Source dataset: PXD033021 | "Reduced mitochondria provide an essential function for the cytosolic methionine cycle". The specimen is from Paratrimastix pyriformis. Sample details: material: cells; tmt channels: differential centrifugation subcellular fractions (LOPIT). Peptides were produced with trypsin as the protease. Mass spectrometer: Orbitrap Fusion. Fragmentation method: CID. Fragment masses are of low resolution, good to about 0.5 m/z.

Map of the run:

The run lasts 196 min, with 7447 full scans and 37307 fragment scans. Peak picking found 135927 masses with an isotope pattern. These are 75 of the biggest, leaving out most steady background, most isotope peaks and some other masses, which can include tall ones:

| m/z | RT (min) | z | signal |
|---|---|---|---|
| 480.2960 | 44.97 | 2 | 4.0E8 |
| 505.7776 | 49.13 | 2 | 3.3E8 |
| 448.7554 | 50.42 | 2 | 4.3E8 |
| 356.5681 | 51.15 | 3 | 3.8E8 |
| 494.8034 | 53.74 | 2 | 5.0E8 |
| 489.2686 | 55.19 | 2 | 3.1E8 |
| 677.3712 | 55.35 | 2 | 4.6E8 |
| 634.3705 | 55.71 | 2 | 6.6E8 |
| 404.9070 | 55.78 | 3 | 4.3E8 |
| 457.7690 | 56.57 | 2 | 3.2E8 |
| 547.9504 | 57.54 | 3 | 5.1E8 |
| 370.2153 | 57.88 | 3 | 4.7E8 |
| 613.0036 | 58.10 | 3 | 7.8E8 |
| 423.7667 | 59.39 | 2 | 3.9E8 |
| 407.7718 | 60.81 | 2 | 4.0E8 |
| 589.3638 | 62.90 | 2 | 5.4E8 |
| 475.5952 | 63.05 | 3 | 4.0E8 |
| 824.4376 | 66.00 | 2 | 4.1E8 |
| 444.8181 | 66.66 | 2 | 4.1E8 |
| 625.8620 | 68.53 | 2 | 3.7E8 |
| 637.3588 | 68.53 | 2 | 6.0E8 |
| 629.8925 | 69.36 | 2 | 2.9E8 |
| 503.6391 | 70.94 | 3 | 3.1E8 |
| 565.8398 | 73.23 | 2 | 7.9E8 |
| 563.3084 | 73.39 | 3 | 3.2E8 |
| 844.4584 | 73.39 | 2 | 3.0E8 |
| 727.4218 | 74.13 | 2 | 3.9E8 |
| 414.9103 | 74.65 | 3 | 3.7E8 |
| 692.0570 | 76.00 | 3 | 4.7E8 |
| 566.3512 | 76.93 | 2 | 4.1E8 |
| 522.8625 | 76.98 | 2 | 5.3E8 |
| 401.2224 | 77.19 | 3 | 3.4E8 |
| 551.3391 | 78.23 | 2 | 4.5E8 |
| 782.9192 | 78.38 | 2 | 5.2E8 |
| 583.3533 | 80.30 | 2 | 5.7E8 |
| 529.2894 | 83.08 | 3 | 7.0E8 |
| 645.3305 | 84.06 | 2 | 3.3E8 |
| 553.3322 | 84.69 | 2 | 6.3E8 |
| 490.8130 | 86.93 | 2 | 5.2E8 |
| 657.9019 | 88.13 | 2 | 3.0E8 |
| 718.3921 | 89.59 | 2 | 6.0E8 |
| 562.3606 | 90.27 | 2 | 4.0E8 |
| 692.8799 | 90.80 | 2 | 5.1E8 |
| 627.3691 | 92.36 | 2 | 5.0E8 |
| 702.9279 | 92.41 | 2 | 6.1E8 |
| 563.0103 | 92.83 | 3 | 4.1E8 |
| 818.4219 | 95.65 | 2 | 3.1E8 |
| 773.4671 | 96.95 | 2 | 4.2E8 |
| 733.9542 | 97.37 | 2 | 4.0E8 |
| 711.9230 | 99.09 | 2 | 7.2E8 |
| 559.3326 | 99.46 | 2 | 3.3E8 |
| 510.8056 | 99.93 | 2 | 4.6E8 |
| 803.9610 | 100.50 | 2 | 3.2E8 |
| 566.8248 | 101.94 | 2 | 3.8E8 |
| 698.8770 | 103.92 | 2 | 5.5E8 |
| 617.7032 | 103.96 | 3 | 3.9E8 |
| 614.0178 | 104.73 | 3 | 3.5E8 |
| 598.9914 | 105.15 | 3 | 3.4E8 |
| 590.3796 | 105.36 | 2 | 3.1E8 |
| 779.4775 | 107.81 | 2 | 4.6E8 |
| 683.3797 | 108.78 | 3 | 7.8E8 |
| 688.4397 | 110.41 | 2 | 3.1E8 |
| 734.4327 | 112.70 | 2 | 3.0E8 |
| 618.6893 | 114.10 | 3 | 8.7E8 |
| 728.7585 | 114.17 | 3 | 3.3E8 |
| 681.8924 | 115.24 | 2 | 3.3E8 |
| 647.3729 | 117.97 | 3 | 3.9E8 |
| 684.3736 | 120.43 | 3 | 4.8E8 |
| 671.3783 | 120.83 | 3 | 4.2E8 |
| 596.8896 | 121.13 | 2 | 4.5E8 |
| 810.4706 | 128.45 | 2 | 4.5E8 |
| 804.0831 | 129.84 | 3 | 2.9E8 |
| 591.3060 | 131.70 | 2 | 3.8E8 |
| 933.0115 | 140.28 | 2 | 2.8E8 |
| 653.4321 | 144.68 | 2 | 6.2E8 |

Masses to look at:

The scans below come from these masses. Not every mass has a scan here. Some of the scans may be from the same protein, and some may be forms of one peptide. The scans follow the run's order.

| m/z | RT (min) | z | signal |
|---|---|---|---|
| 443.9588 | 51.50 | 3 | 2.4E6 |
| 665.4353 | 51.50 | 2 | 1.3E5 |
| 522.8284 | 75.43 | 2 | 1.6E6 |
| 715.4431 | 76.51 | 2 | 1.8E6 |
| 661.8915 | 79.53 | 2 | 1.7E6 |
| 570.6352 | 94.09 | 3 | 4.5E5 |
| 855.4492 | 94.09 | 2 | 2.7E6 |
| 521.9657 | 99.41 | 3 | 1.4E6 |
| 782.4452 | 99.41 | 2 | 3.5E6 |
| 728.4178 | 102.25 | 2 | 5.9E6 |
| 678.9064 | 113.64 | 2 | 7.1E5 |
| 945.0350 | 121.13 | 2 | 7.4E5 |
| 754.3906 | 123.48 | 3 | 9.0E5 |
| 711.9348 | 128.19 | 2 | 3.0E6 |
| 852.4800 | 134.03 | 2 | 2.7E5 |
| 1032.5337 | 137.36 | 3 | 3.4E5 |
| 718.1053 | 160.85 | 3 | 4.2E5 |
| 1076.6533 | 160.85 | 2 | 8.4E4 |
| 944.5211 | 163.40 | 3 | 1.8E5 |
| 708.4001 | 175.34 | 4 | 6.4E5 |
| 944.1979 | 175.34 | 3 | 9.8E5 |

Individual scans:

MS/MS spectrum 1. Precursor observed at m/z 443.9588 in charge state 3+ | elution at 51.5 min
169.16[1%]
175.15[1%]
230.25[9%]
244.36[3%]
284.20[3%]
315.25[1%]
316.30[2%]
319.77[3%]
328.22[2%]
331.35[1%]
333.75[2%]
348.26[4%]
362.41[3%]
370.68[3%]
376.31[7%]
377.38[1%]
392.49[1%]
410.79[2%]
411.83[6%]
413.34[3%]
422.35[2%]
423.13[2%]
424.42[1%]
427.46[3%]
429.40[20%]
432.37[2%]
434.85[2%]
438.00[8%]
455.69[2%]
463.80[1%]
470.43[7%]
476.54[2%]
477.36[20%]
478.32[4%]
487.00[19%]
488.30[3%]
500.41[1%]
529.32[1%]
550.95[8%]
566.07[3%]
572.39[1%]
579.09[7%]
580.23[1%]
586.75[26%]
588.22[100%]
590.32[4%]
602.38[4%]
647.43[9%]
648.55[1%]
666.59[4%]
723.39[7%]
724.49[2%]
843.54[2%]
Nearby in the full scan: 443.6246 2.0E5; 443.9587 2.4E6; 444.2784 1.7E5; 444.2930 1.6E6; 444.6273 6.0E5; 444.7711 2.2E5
Identified fragments: y1 (376.31); y2 (477.36); y3 (590.32); y4 (647.43); y6 (843.54); y6++ (422.35); b2++ (244.36); b5++ (370.68); b6++ (427.46); y6-H2O++ (413.34); b5-NH3 (723.39); parent-H2O+++ (438.00); y1 13C (377.38); y2 13C (478.32); y4 13C (648.55); b5-NH3 13C (724.49)
Interpretation: [TMT6plex]-TRPVGITK[TMT6plex]
Match confidence: 0.99

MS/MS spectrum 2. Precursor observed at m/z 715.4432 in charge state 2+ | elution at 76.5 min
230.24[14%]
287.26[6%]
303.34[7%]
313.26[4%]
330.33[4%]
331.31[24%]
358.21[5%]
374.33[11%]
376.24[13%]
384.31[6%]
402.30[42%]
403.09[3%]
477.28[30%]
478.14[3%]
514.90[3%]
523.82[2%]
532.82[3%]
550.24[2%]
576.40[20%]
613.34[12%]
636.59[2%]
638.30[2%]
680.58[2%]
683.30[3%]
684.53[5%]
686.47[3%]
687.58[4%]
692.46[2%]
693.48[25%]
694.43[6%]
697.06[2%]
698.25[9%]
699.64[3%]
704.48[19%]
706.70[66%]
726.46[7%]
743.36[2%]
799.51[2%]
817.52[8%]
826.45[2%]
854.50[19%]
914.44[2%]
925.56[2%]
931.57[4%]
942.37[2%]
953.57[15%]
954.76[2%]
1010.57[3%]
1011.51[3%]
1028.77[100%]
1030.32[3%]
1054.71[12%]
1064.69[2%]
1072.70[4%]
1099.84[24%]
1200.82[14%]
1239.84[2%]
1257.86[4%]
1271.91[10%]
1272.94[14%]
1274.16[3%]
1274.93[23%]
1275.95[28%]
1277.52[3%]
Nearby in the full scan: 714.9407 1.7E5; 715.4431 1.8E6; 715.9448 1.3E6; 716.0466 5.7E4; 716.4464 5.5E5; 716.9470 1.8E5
Identified fragments: y1 (376.24); y2 (477.28); y3 (576.40); y4 (704.48); y5 (817.52); y6 (931.57); y7 (1028.77); y7++ (514.90); y8 (1099.84); b1 (331.31); b2 (402.30); b4 (613.34); b5 (726.46); b6 (854.50); b7 (953.57); b8 (1054.71); y1-H2O (358.21); y4-H2O (686.47); y5-H2O (799.51); y7-H2O (1010.57); b2-H2O (384.31); a1 (303.34); a2 (374.33); a6 (826.45); a7 (925.56); parent-H2O++ (706.70); y2 13C (478.14); b7 13C (954.76)
Interpretation: [TMT6plex]-TAPNLQVTK[TMT6plex]
Match confidence: 0.99

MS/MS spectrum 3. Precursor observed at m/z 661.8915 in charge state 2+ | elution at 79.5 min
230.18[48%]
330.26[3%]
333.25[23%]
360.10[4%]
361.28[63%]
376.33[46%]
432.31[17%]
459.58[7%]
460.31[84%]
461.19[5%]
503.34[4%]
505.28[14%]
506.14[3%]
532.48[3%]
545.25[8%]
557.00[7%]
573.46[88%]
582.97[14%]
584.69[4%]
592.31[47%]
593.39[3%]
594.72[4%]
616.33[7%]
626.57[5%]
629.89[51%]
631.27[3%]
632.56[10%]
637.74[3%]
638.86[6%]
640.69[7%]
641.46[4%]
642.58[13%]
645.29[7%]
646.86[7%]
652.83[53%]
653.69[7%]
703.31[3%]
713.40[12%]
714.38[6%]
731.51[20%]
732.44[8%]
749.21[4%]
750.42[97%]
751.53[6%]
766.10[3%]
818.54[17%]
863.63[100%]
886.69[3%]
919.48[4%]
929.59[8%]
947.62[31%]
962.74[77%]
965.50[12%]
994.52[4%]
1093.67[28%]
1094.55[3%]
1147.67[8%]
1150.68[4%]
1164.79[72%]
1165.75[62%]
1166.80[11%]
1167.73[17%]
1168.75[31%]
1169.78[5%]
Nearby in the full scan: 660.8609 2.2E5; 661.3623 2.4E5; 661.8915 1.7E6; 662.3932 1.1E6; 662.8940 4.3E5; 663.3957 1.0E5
Identified fragments: y1 (376.33); y2 (505.28); y3 (592.31); y5 (750.42); y6 (863.63); y7 (962.74); b1 (361.28); b2 (460.31); b3 (573.46); b5 (731.51); b6 (818.54); b7 (947.62); b4-H2O (642.58); b5-H2O (713.40); b7-H2O (929.59); a1 (333.25); a2 (432.31); a4 (632.56); parent-H2O++ (652.83); b2 13C (461.19); y2 13C (506.14); y3 13C (593.39); b5-H2O 13C (714.38); y5 13C (751.53)
Interpretation: [TMT6plex]-MVLSASEK[TMT6plex]
Match confidence: 0.99

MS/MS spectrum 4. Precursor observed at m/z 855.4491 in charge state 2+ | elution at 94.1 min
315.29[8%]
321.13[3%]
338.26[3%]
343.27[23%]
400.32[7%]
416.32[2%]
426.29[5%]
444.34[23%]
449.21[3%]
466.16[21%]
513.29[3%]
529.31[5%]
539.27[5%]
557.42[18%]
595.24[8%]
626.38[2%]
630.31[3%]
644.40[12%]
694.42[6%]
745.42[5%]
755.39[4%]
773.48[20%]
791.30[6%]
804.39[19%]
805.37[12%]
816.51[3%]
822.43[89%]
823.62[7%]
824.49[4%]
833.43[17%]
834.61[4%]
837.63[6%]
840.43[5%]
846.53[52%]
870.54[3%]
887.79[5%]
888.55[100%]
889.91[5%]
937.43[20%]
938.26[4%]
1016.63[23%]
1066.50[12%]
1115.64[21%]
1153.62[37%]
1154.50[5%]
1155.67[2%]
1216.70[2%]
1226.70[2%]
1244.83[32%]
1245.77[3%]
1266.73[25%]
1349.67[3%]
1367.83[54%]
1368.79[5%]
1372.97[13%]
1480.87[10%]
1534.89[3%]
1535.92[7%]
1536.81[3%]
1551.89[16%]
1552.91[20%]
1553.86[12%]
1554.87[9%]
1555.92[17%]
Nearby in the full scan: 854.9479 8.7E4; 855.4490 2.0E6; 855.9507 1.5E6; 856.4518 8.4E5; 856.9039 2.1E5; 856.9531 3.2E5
Identified fragments: y2 (338.26); y3 (466.16); y4 (595.24); y5 (694.42); y6 (822.43); y7 (937.43); y8 (1066.50); y9 (1153.62); y10 (1266.73); y11 (1367.83); b1 (343.27); b2 (444.34); b3 (557.42); b4 (644.40); b5 (773.48); b6 (888.55); b7 (1016.63); b8 (1115.64); b9 (1244.83); b11 (1535.92); y2-NH3 (321.13); y3-NH3 (449.21); y6-H2O (804.39); y11-H2O (1349.67); b2-H2O (426.29); b3-H2O (539.27); b4-H2O (626.38); b5-H2O (755.39); b6-H2O (870.54); b9-H2O (1226.70); a1 (315.29); a2 (416.32); a3 (529.31); a5 (745.42); a9 (1216.70); parent-H2O++ (846.53); y6 13C (823.62); y7 13C (938.26); y9 13C (1154.50); b9 13C (1245.77); y11 13C (1368.79); b11 13C (1536.81)
Interpretation: [TMT6plex]-LTLSEDQVEQYR
Match confidence: 0.99

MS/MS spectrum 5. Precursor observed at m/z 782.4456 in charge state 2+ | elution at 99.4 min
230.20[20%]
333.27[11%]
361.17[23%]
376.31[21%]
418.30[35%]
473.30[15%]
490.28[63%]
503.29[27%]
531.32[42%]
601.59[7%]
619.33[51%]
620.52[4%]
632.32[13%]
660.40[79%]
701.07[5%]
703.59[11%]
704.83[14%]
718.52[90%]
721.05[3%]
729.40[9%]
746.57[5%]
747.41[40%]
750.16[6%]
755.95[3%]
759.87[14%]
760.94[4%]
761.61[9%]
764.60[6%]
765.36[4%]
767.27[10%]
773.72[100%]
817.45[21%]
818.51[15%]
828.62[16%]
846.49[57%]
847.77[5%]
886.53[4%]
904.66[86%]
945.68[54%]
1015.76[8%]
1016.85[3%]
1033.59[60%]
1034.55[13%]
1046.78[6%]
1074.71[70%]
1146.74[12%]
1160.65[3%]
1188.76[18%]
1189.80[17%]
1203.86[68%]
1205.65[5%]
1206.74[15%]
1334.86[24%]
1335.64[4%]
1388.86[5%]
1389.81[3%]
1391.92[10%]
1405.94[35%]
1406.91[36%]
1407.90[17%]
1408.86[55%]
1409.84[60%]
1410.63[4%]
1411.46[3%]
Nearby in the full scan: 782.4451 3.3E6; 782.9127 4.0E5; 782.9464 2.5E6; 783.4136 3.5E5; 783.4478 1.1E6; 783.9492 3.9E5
Identified fragments: y1 (376.31); y2 (490.28); y3 (619.33); y4 (718.52); y5 (817.45); y6 (904.66); y7 (1033.59); y8 (1146.74); y9 (1203.86); b1 (361.17); b2 (418.30); b3 (531.32); b4 (660.40); b5 (747.41); b6 (846.49); b7 (945.68); b8 (1074.71); b9 (1188.76); y2-NH3 (473.30); y6-H2O (886.53); b5-H2O (729.40); b6-H2O (828.62); a1 (333.27); a3 (503.29); a4 (632.32); a9 (1160.65); parent-H2O++ (773.72); y3 13C (620.52); y7 13C (1034.55)
Interpretation: [TMT6plex]-MGIESVVENK[TMT6plex]
Match confidence: 0.99

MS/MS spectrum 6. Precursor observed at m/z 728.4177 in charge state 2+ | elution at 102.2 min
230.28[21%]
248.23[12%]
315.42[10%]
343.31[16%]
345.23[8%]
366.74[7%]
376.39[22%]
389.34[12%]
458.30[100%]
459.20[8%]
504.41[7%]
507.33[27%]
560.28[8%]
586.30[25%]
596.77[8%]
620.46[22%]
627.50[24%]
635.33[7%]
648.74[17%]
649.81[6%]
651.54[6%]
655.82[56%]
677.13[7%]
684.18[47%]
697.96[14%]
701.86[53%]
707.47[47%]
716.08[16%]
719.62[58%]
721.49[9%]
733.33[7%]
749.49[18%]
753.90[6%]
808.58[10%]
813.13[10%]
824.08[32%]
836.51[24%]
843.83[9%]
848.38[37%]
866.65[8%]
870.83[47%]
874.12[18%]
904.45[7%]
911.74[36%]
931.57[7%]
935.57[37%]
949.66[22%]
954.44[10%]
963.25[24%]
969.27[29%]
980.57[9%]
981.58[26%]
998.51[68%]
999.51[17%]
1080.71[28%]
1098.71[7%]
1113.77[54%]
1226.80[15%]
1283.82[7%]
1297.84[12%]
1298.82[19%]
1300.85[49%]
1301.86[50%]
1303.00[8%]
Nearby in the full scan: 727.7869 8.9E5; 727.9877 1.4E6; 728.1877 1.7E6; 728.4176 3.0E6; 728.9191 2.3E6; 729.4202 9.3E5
Identified fragments: y1 (376.39); y2 (507.33); y3 (620.46); y4 (707.47); y5 (870.83); y6 (998.51); y7 (1113.77); b1 (343.31); b2 (458.30); b3 (586.30); b4 (749.49); b5 (836.51); b6 (949.66); b7 (1080.71); y4-H2O++ (345.23); y6-H2O (980.57); y6-NH3 (981.58); b6-H2O (931.57); a1 (315.42); a4 (721.49); parent-H2O++ (719.62); b2 13C (459.20); y6 13C (999.51)
Interpretation: [TMT6plex]-IDQYSLMK[TMT6plex]
Match confidence: 0.99

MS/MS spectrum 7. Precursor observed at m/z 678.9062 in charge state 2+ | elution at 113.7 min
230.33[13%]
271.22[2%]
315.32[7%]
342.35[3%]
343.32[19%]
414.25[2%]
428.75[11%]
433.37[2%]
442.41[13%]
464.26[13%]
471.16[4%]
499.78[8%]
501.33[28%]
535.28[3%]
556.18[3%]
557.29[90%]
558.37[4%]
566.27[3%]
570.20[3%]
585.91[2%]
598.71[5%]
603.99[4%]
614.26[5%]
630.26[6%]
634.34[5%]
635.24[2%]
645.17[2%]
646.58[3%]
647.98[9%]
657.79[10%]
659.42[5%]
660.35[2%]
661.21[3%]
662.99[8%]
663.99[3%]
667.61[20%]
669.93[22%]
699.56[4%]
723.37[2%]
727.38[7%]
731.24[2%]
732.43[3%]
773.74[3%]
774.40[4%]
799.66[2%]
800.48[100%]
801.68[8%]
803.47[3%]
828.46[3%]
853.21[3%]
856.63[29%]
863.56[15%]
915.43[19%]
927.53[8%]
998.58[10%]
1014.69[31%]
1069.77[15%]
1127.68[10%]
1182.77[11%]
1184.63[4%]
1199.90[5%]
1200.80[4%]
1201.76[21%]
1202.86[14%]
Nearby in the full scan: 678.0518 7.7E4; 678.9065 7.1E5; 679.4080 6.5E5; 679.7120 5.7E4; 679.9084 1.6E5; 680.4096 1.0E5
Identified fragments: y5 (501.33); y8 (800.48); y9 (915.43); y10 (1014.69); b1 (343.32); b2 (442.41); b3 (557.29); b4 (614.26); b5 (727.38); b6 (856.63); b7 (927.53); b8 (998.58); b9 (1069.77); b10 (1182.77); y2-NH3 (271.22); y3-NH3 (342.35); a1 (315.32); a2 (414.25); a5 (699.56); parent-H2O++ (669.93); b3 13C (558.37)
Interpretation: [TMT6plex]-LVDGLEAAALR
Match confidence: 0.99

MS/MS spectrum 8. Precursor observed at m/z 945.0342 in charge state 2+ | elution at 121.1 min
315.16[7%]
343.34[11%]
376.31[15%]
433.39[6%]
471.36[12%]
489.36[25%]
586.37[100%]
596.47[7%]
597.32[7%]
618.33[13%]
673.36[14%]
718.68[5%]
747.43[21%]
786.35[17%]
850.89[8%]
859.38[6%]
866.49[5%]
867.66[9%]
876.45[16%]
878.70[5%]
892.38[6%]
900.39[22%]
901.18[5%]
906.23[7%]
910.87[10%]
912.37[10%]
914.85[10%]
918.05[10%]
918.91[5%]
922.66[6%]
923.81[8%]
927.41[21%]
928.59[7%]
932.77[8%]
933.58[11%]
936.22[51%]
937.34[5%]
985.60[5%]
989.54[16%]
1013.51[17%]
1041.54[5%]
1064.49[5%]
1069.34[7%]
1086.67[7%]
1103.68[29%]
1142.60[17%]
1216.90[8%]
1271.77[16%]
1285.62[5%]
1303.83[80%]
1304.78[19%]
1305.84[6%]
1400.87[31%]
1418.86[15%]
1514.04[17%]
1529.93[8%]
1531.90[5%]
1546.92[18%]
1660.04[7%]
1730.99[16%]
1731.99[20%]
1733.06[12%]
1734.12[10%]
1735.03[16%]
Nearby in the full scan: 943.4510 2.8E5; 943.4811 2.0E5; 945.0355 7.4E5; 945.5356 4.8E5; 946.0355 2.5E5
Identified fragments: y1 (376.31); y2 (489.36); y3 (618.33); y4 (747.43); y5 (876.45); y6 (989.54); y7 (1103.68); y8 (1216.90); y9 (1303.83); y10 (1418.86); y11 (1546.92); b1 (343.34); b2 (471.36); b3 (586.37); b4 (673.36); b5 (786.35); b6 (900.39); b7 (1013.51); b8 (1142.60); b9 (1271.77); b10 (1400.87); b11 (1514.04); y5-NH3 (859.38); y7-NH3 (1086.67); y9-H2O (1285.62); y11-NH3 (1529.93); a1 (315.16); a7 (985.60); parent-H2O++ (936.22); y9 13C (1304.78)
Interpretation: [TMT6plex]-LQDSLNIEEELK[TMT6plex]
Match confidence: 0.99

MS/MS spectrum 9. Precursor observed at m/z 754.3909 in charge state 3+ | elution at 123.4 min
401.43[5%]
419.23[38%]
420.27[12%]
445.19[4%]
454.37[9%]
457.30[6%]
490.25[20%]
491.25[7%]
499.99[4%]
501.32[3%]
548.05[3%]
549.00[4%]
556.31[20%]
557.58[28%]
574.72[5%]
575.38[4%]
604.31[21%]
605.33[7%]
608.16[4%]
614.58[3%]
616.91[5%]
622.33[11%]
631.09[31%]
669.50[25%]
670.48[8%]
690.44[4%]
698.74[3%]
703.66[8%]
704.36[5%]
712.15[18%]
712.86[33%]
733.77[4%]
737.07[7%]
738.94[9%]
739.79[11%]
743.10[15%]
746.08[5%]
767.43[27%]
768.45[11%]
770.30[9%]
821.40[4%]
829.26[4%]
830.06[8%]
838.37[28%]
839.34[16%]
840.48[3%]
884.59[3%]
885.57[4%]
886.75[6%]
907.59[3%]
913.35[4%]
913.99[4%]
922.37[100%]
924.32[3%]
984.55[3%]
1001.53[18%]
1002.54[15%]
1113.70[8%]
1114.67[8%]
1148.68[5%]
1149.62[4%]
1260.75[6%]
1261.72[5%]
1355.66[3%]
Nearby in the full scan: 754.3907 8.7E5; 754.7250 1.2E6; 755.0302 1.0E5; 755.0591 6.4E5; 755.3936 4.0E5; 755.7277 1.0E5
Identified fragments: no ion series assigned
Interpretation: no peptide assigned

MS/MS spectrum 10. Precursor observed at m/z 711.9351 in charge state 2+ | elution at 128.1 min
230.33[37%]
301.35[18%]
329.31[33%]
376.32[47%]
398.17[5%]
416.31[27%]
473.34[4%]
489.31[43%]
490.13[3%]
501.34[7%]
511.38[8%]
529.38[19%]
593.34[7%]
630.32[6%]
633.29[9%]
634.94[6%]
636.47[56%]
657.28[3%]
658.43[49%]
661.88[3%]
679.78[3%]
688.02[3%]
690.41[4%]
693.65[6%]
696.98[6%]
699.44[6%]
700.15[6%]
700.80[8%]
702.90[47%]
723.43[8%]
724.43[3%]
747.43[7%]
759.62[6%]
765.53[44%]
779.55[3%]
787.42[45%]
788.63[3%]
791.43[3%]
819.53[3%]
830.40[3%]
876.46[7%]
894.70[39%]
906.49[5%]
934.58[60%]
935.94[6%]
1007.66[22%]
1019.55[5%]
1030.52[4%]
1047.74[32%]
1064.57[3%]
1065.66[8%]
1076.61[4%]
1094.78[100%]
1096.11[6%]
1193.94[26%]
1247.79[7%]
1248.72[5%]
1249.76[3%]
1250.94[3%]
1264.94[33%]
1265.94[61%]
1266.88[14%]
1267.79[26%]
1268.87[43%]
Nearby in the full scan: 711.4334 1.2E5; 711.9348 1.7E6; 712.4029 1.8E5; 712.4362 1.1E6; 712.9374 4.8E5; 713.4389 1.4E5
Identified fragments: y1 (376.32); y2 (489.31); y3 (636.47); y4 (765.53); y5 (894.70); y6 (1007.66); y7 (1094.78); b1 (329.31); b2 (416.31); b3 (529.38); b4 (658.43); b5 (787.42); b6 (934.58); b7 (1047.74); y4-H2O (747.43); y5-H2O (876.46); y7-H2O (1076.61); b3-H2O (511.38); a1 (301.35); a3 (501.34); parent-H2O++ (702.90); y2 13C (490.13)
Interpretation: [TMT6plex]-VSLEEFLK[TMT6plex]
Match confidence: 0.99

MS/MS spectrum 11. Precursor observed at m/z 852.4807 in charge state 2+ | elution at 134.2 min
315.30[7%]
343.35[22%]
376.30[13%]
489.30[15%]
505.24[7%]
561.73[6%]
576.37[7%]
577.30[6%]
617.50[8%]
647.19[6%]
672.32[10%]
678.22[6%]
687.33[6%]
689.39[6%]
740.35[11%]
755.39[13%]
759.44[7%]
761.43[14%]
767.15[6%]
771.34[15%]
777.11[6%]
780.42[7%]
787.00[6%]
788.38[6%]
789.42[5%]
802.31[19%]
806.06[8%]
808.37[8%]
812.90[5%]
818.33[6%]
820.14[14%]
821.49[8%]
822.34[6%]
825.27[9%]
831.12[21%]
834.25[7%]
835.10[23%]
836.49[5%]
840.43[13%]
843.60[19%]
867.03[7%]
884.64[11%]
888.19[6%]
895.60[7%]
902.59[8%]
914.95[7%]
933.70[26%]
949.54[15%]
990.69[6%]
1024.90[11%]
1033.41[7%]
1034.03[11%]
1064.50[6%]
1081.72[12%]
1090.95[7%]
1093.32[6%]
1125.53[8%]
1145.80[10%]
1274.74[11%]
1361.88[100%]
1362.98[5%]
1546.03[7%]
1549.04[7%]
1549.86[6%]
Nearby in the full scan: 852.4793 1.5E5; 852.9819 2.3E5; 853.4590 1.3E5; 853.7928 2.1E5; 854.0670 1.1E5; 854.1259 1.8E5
Identified fragments: y8 (949.54); y9 (1064.50); y12 (1361.88); b1 (343.35); b5 (755.39); b6 (884.64); b8 (1125.53); a1 (315.30); parent-H2O++ (843.60); y12 13C (1362.98)
Interpretation: [TMT6plex]-IPSLDEQLTVFGR
Match confidence: 0.70

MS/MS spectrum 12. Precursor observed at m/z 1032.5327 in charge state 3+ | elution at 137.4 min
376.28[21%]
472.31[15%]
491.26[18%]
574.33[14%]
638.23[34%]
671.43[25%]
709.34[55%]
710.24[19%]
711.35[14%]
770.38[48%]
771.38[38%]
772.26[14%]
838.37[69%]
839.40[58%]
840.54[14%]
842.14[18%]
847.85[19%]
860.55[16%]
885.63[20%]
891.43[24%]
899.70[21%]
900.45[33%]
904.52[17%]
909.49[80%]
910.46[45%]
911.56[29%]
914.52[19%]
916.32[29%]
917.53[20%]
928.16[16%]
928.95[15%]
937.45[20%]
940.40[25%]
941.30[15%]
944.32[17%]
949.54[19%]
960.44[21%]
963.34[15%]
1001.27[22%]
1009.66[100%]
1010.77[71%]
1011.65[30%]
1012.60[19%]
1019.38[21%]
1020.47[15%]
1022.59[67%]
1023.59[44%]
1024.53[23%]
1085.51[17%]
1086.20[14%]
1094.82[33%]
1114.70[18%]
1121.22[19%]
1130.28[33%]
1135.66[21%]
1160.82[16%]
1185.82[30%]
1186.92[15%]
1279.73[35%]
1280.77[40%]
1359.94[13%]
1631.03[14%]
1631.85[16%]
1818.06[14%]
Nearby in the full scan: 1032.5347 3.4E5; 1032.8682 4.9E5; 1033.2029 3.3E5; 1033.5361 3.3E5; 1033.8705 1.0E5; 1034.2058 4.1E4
Identified fragments: no ion series assigned
Interpretation: no confident match

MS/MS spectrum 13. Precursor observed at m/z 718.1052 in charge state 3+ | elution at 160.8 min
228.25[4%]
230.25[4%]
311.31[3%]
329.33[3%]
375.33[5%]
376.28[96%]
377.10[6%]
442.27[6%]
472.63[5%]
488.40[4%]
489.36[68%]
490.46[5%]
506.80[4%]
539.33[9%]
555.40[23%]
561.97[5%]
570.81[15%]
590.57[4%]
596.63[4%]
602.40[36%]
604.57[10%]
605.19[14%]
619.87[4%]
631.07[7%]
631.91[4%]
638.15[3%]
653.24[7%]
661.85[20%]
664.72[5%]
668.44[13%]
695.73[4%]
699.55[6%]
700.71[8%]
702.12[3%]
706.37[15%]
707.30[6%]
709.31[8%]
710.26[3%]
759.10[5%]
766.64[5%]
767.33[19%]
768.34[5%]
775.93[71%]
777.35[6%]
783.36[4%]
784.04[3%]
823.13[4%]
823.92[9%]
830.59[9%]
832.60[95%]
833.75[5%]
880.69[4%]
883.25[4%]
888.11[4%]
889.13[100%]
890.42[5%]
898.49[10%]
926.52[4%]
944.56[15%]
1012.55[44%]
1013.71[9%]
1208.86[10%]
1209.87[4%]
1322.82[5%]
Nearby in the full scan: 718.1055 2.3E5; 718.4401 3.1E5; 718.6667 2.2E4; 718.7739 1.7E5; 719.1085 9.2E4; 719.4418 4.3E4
Identified fragments: y1 (376.28); y2 (489.36); y3 (602.40); y5 (830.59); y6 (944.56); y8++ (570.81); b1 (329.33); b2 (442.27); b3 (555.40); b4 (668.44); b5 (783.36); b6 (898.49); b7 (1012.55); b7++ (506.80); b9 (1208.86); b9++ (605.19); b10 (1322.82); b10++ (661.85); b12++ (775.93); b13++ (832.60); b14++ (889.13); y6-H2O (926.52); b11-H2O++ (709.31); b13-H2O++ or b13-NH3++ (823.92); y1 13C (377.10); y2 13C (490.46); b7 13C (1013.71); b9 13C (1209.87)
Interpretation: [TMT6plex]-VLLIDDNPVNLDLLK[TMT6plex]
Match confidence: 0.99

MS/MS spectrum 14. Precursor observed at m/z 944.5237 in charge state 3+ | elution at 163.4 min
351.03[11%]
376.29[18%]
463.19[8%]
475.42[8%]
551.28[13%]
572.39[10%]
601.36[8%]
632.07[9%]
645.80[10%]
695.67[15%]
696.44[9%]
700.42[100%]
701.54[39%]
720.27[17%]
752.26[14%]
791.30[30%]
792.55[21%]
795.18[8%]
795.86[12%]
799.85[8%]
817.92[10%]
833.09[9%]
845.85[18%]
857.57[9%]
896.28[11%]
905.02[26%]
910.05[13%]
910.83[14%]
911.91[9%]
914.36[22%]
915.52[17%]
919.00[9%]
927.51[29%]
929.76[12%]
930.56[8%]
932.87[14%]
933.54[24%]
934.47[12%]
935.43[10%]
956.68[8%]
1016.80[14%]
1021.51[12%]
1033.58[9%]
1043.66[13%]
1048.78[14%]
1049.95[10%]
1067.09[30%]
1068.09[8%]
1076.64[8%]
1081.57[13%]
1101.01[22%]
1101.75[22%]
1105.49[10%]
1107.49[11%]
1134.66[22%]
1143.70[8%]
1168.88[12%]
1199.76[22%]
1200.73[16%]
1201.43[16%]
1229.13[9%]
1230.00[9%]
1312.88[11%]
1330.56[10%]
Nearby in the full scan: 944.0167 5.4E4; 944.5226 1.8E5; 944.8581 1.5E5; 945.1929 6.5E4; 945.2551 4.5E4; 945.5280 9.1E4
Identified fragments: y1 (376.29); y2 (475.42); y4 (700.42); y6 (914.36); y8 (1143.70); y16++ (1021.51); b4 (720.27); b5 (791.30); b9 (1199.76); b10 (1312.88); y4 13C (701.54); b9 13C (1200.73)
Interpretation: [TMT6plex]-DFEVAPLVVLNN[Deamidated]FTQDVPQVK[TMT6plex]
Match confidence: 0.45
Next best: [TMT6plex]-DFEVAPLVVLN[Deamidated]NFTQDVPQVK[TMT6plex] (confidence 0.40)

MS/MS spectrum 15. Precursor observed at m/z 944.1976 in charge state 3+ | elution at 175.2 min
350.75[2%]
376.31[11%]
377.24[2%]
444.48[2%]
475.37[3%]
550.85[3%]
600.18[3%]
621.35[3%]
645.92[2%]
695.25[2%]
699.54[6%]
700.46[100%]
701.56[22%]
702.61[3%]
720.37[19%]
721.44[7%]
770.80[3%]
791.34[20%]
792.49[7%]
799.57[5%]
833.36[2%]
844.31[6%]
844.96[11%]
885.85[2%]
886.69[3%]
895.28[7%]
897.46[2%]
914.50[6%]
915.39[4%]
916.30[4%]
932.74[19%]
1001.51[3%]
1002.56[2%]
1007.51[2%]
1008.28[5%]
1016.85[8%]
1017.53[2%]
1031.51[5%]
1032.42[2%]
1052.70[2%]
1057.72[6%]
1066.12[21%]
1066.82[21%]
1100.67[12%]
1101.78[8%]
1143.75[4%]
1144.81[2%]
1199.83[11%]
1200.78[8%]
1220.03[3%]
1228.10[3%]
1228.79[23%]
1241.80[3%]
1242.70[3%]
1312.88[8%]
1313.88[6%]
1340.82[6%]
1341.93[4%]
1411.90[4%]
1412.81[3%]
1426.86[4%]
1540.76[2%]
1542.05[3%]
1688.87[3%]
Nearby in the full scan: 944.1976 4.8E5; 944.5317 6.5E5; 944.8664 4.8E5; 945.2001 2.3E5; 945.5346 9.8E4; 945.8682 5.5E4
Identified fragments: y1 (376.31); y2 (475.37); y4 (700.46); y5 (799.57); y6 (914.50); y8 (1143.75); y9++ (645.92); b3 (621.35); b4 (720.37); b5 (791.34); b7 (1001.51); b8 (1100.67); b9 (1199.83); b10 (1312.88); b11 (1426.86); b12 (1540.76); b13++ (844.96); b14++ (895.28); b17++ (1066.12); b20++ (1228.10); y6-NH3 (897.46); b16-H2O++ (1007.51); y1 13C (377.24); y4 13C (701.56); b4 13C (721.44); b5 13C (792.49); y6 13C (915.39); b7 13C (1002.56); b8 13C (1101.78); y8 13C (1144.81); b9 13C (1200.78); b10 13C (1313.88)
Interpretation: [TMT6plex]-DFEVAPLVVLNNFTQDVPQVK[TMT6plex]
Match confidence: 0.99

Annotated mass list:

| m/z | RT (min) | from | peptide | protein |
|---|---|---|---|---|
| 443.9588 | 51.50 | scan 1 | [TMT6plex]-TRPVGITK[TMT6plex] | Brix domain (A0ABQ8U9Y7) |
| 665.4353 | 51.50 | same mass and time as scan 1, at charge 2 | [TMT6plex]-TRPVGITK[TMT6plex] | Brix domain (A0ABQ8U9Y7) |
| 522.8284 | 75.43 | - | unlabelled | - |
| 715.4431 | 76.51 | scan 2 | [TMT6plex]-TAPNLQVTK[TMT6plex] | Brix domain (A0ABQ8U9Y7) |
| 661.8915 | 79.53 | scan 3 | [TMT6plex]-MVLSASEK[TMT6plex] | histidine kinase (A0ABQ8UAJ3) |
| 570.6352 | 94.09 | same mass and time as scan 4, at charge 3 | [TMT6plex]-LTLSEDQVEQYR | Calmodulin-related protein (A0ABQ8UCR8) |
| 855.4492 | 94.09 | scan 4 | [TMT6plex]-LTLSEDQVEQYR | Calmodulin-related protein (A0ABQ8UCR8) |
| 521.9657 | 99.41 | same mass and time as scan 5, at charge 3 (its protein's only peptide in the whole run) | [TMT6plex]-MGIESVVENK[TMT6plex] | Signal recognition particle subunit SRP19 (A0ABQ8UUX8) (rests on one peptide) |
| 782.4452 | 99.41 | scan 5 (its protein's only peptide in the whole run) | [TMT6plex]-MGIESVVENK[TMT6plex] | Signal recognition particle subunit SRP19 (A0ABQ8UUX8) (rests on one peptide) |
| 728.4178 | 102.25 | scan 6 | [TMT6plex]-IDQYSLMK[TMT6plex] | Brix domain (A0ABQ8U9Y7) |
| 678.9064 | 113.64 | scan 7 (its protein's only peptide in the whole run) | [TMT6plex]-LVDGLEAAALR | Transformation/transcription domain-associated protein (A0ABQ8URJ0) (rests on one peptide) |
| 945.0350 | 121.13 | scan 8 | [TMT6plex]-LQDSLNIEEELK[TMT6plex] | Calmodulin-related protein (A0ABQ8UCR8) |
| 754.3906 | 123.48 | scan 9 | unlabelled | - |
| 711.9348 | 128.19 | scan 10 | [TMT6plex]-VSLEEFLK[TMT6plex] | Calmodulin-related protein (A0ABQ8UCR8) |
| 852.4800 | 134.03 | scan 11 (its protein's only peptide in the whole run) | [TMT6plex]-IPSLDEQLTVFGR (uncertain) | Peptidyl-prolyl cis-trans isomerase (A0ABQ8UQI4), if the peptide is right (rests on one peptide) |
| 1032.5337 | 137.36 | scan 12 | unlabelled | - |
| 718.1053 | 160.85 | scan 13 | [TMT6plex]-VLLIDDNPVNLDLLK[TMT6plex] | histidine kinase (A0ABQ8UAJ3) |
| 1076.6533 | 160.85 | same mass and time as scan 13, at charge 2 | [TMT6plex]-VLLIDDNPVNLDLLK[TMT6plex] | histidine kinase (A0ABQ8UAJ3) |
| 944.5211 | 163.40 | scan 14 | [TMT6plex]-DFEVAPLVVLNN[Deamidated]FTQDVPQVK[TMT6plex] (uncertain) | Brix domain (A0ABQ8U9Y7) |
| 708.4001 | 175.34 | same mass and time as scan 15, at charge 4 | [TMT6plex]-DFEVAPLVVLNNFTQDVPQVK[TMT6plex] | Brix domain (A0ABQ8U9Y7) |
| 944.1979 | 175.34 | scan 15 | [TMT6plex]-DFEVAPLVVLNNFTQDVPQVK[TMT6plex] | Brix domain (A0ABQ8U9Y7) |

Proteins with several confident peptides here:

- Scans 1, 2, 6, 14 and 15: 4 peptides of Brix domain (PAPYR_10526, A0ABQ8U9Y7). These scans cover residues 55-63, 109-116, 131-151 and 198-205 of its 232 residues.
- Scans 3 and 13: 2 peptides of histidine kinase (PAPYR_8512, A0ABQ8UAJ3). These scans cover residues 853-860 and 1383-1397 of its 1547 residues.
- Scans 4, 8 and 10: 3 peptides of Calmodulin-related protein (PAPYR_9594, A0ABQ8UCR8). These scans cover residues 36-47, 110-121 and 171-178 of its 185 residues.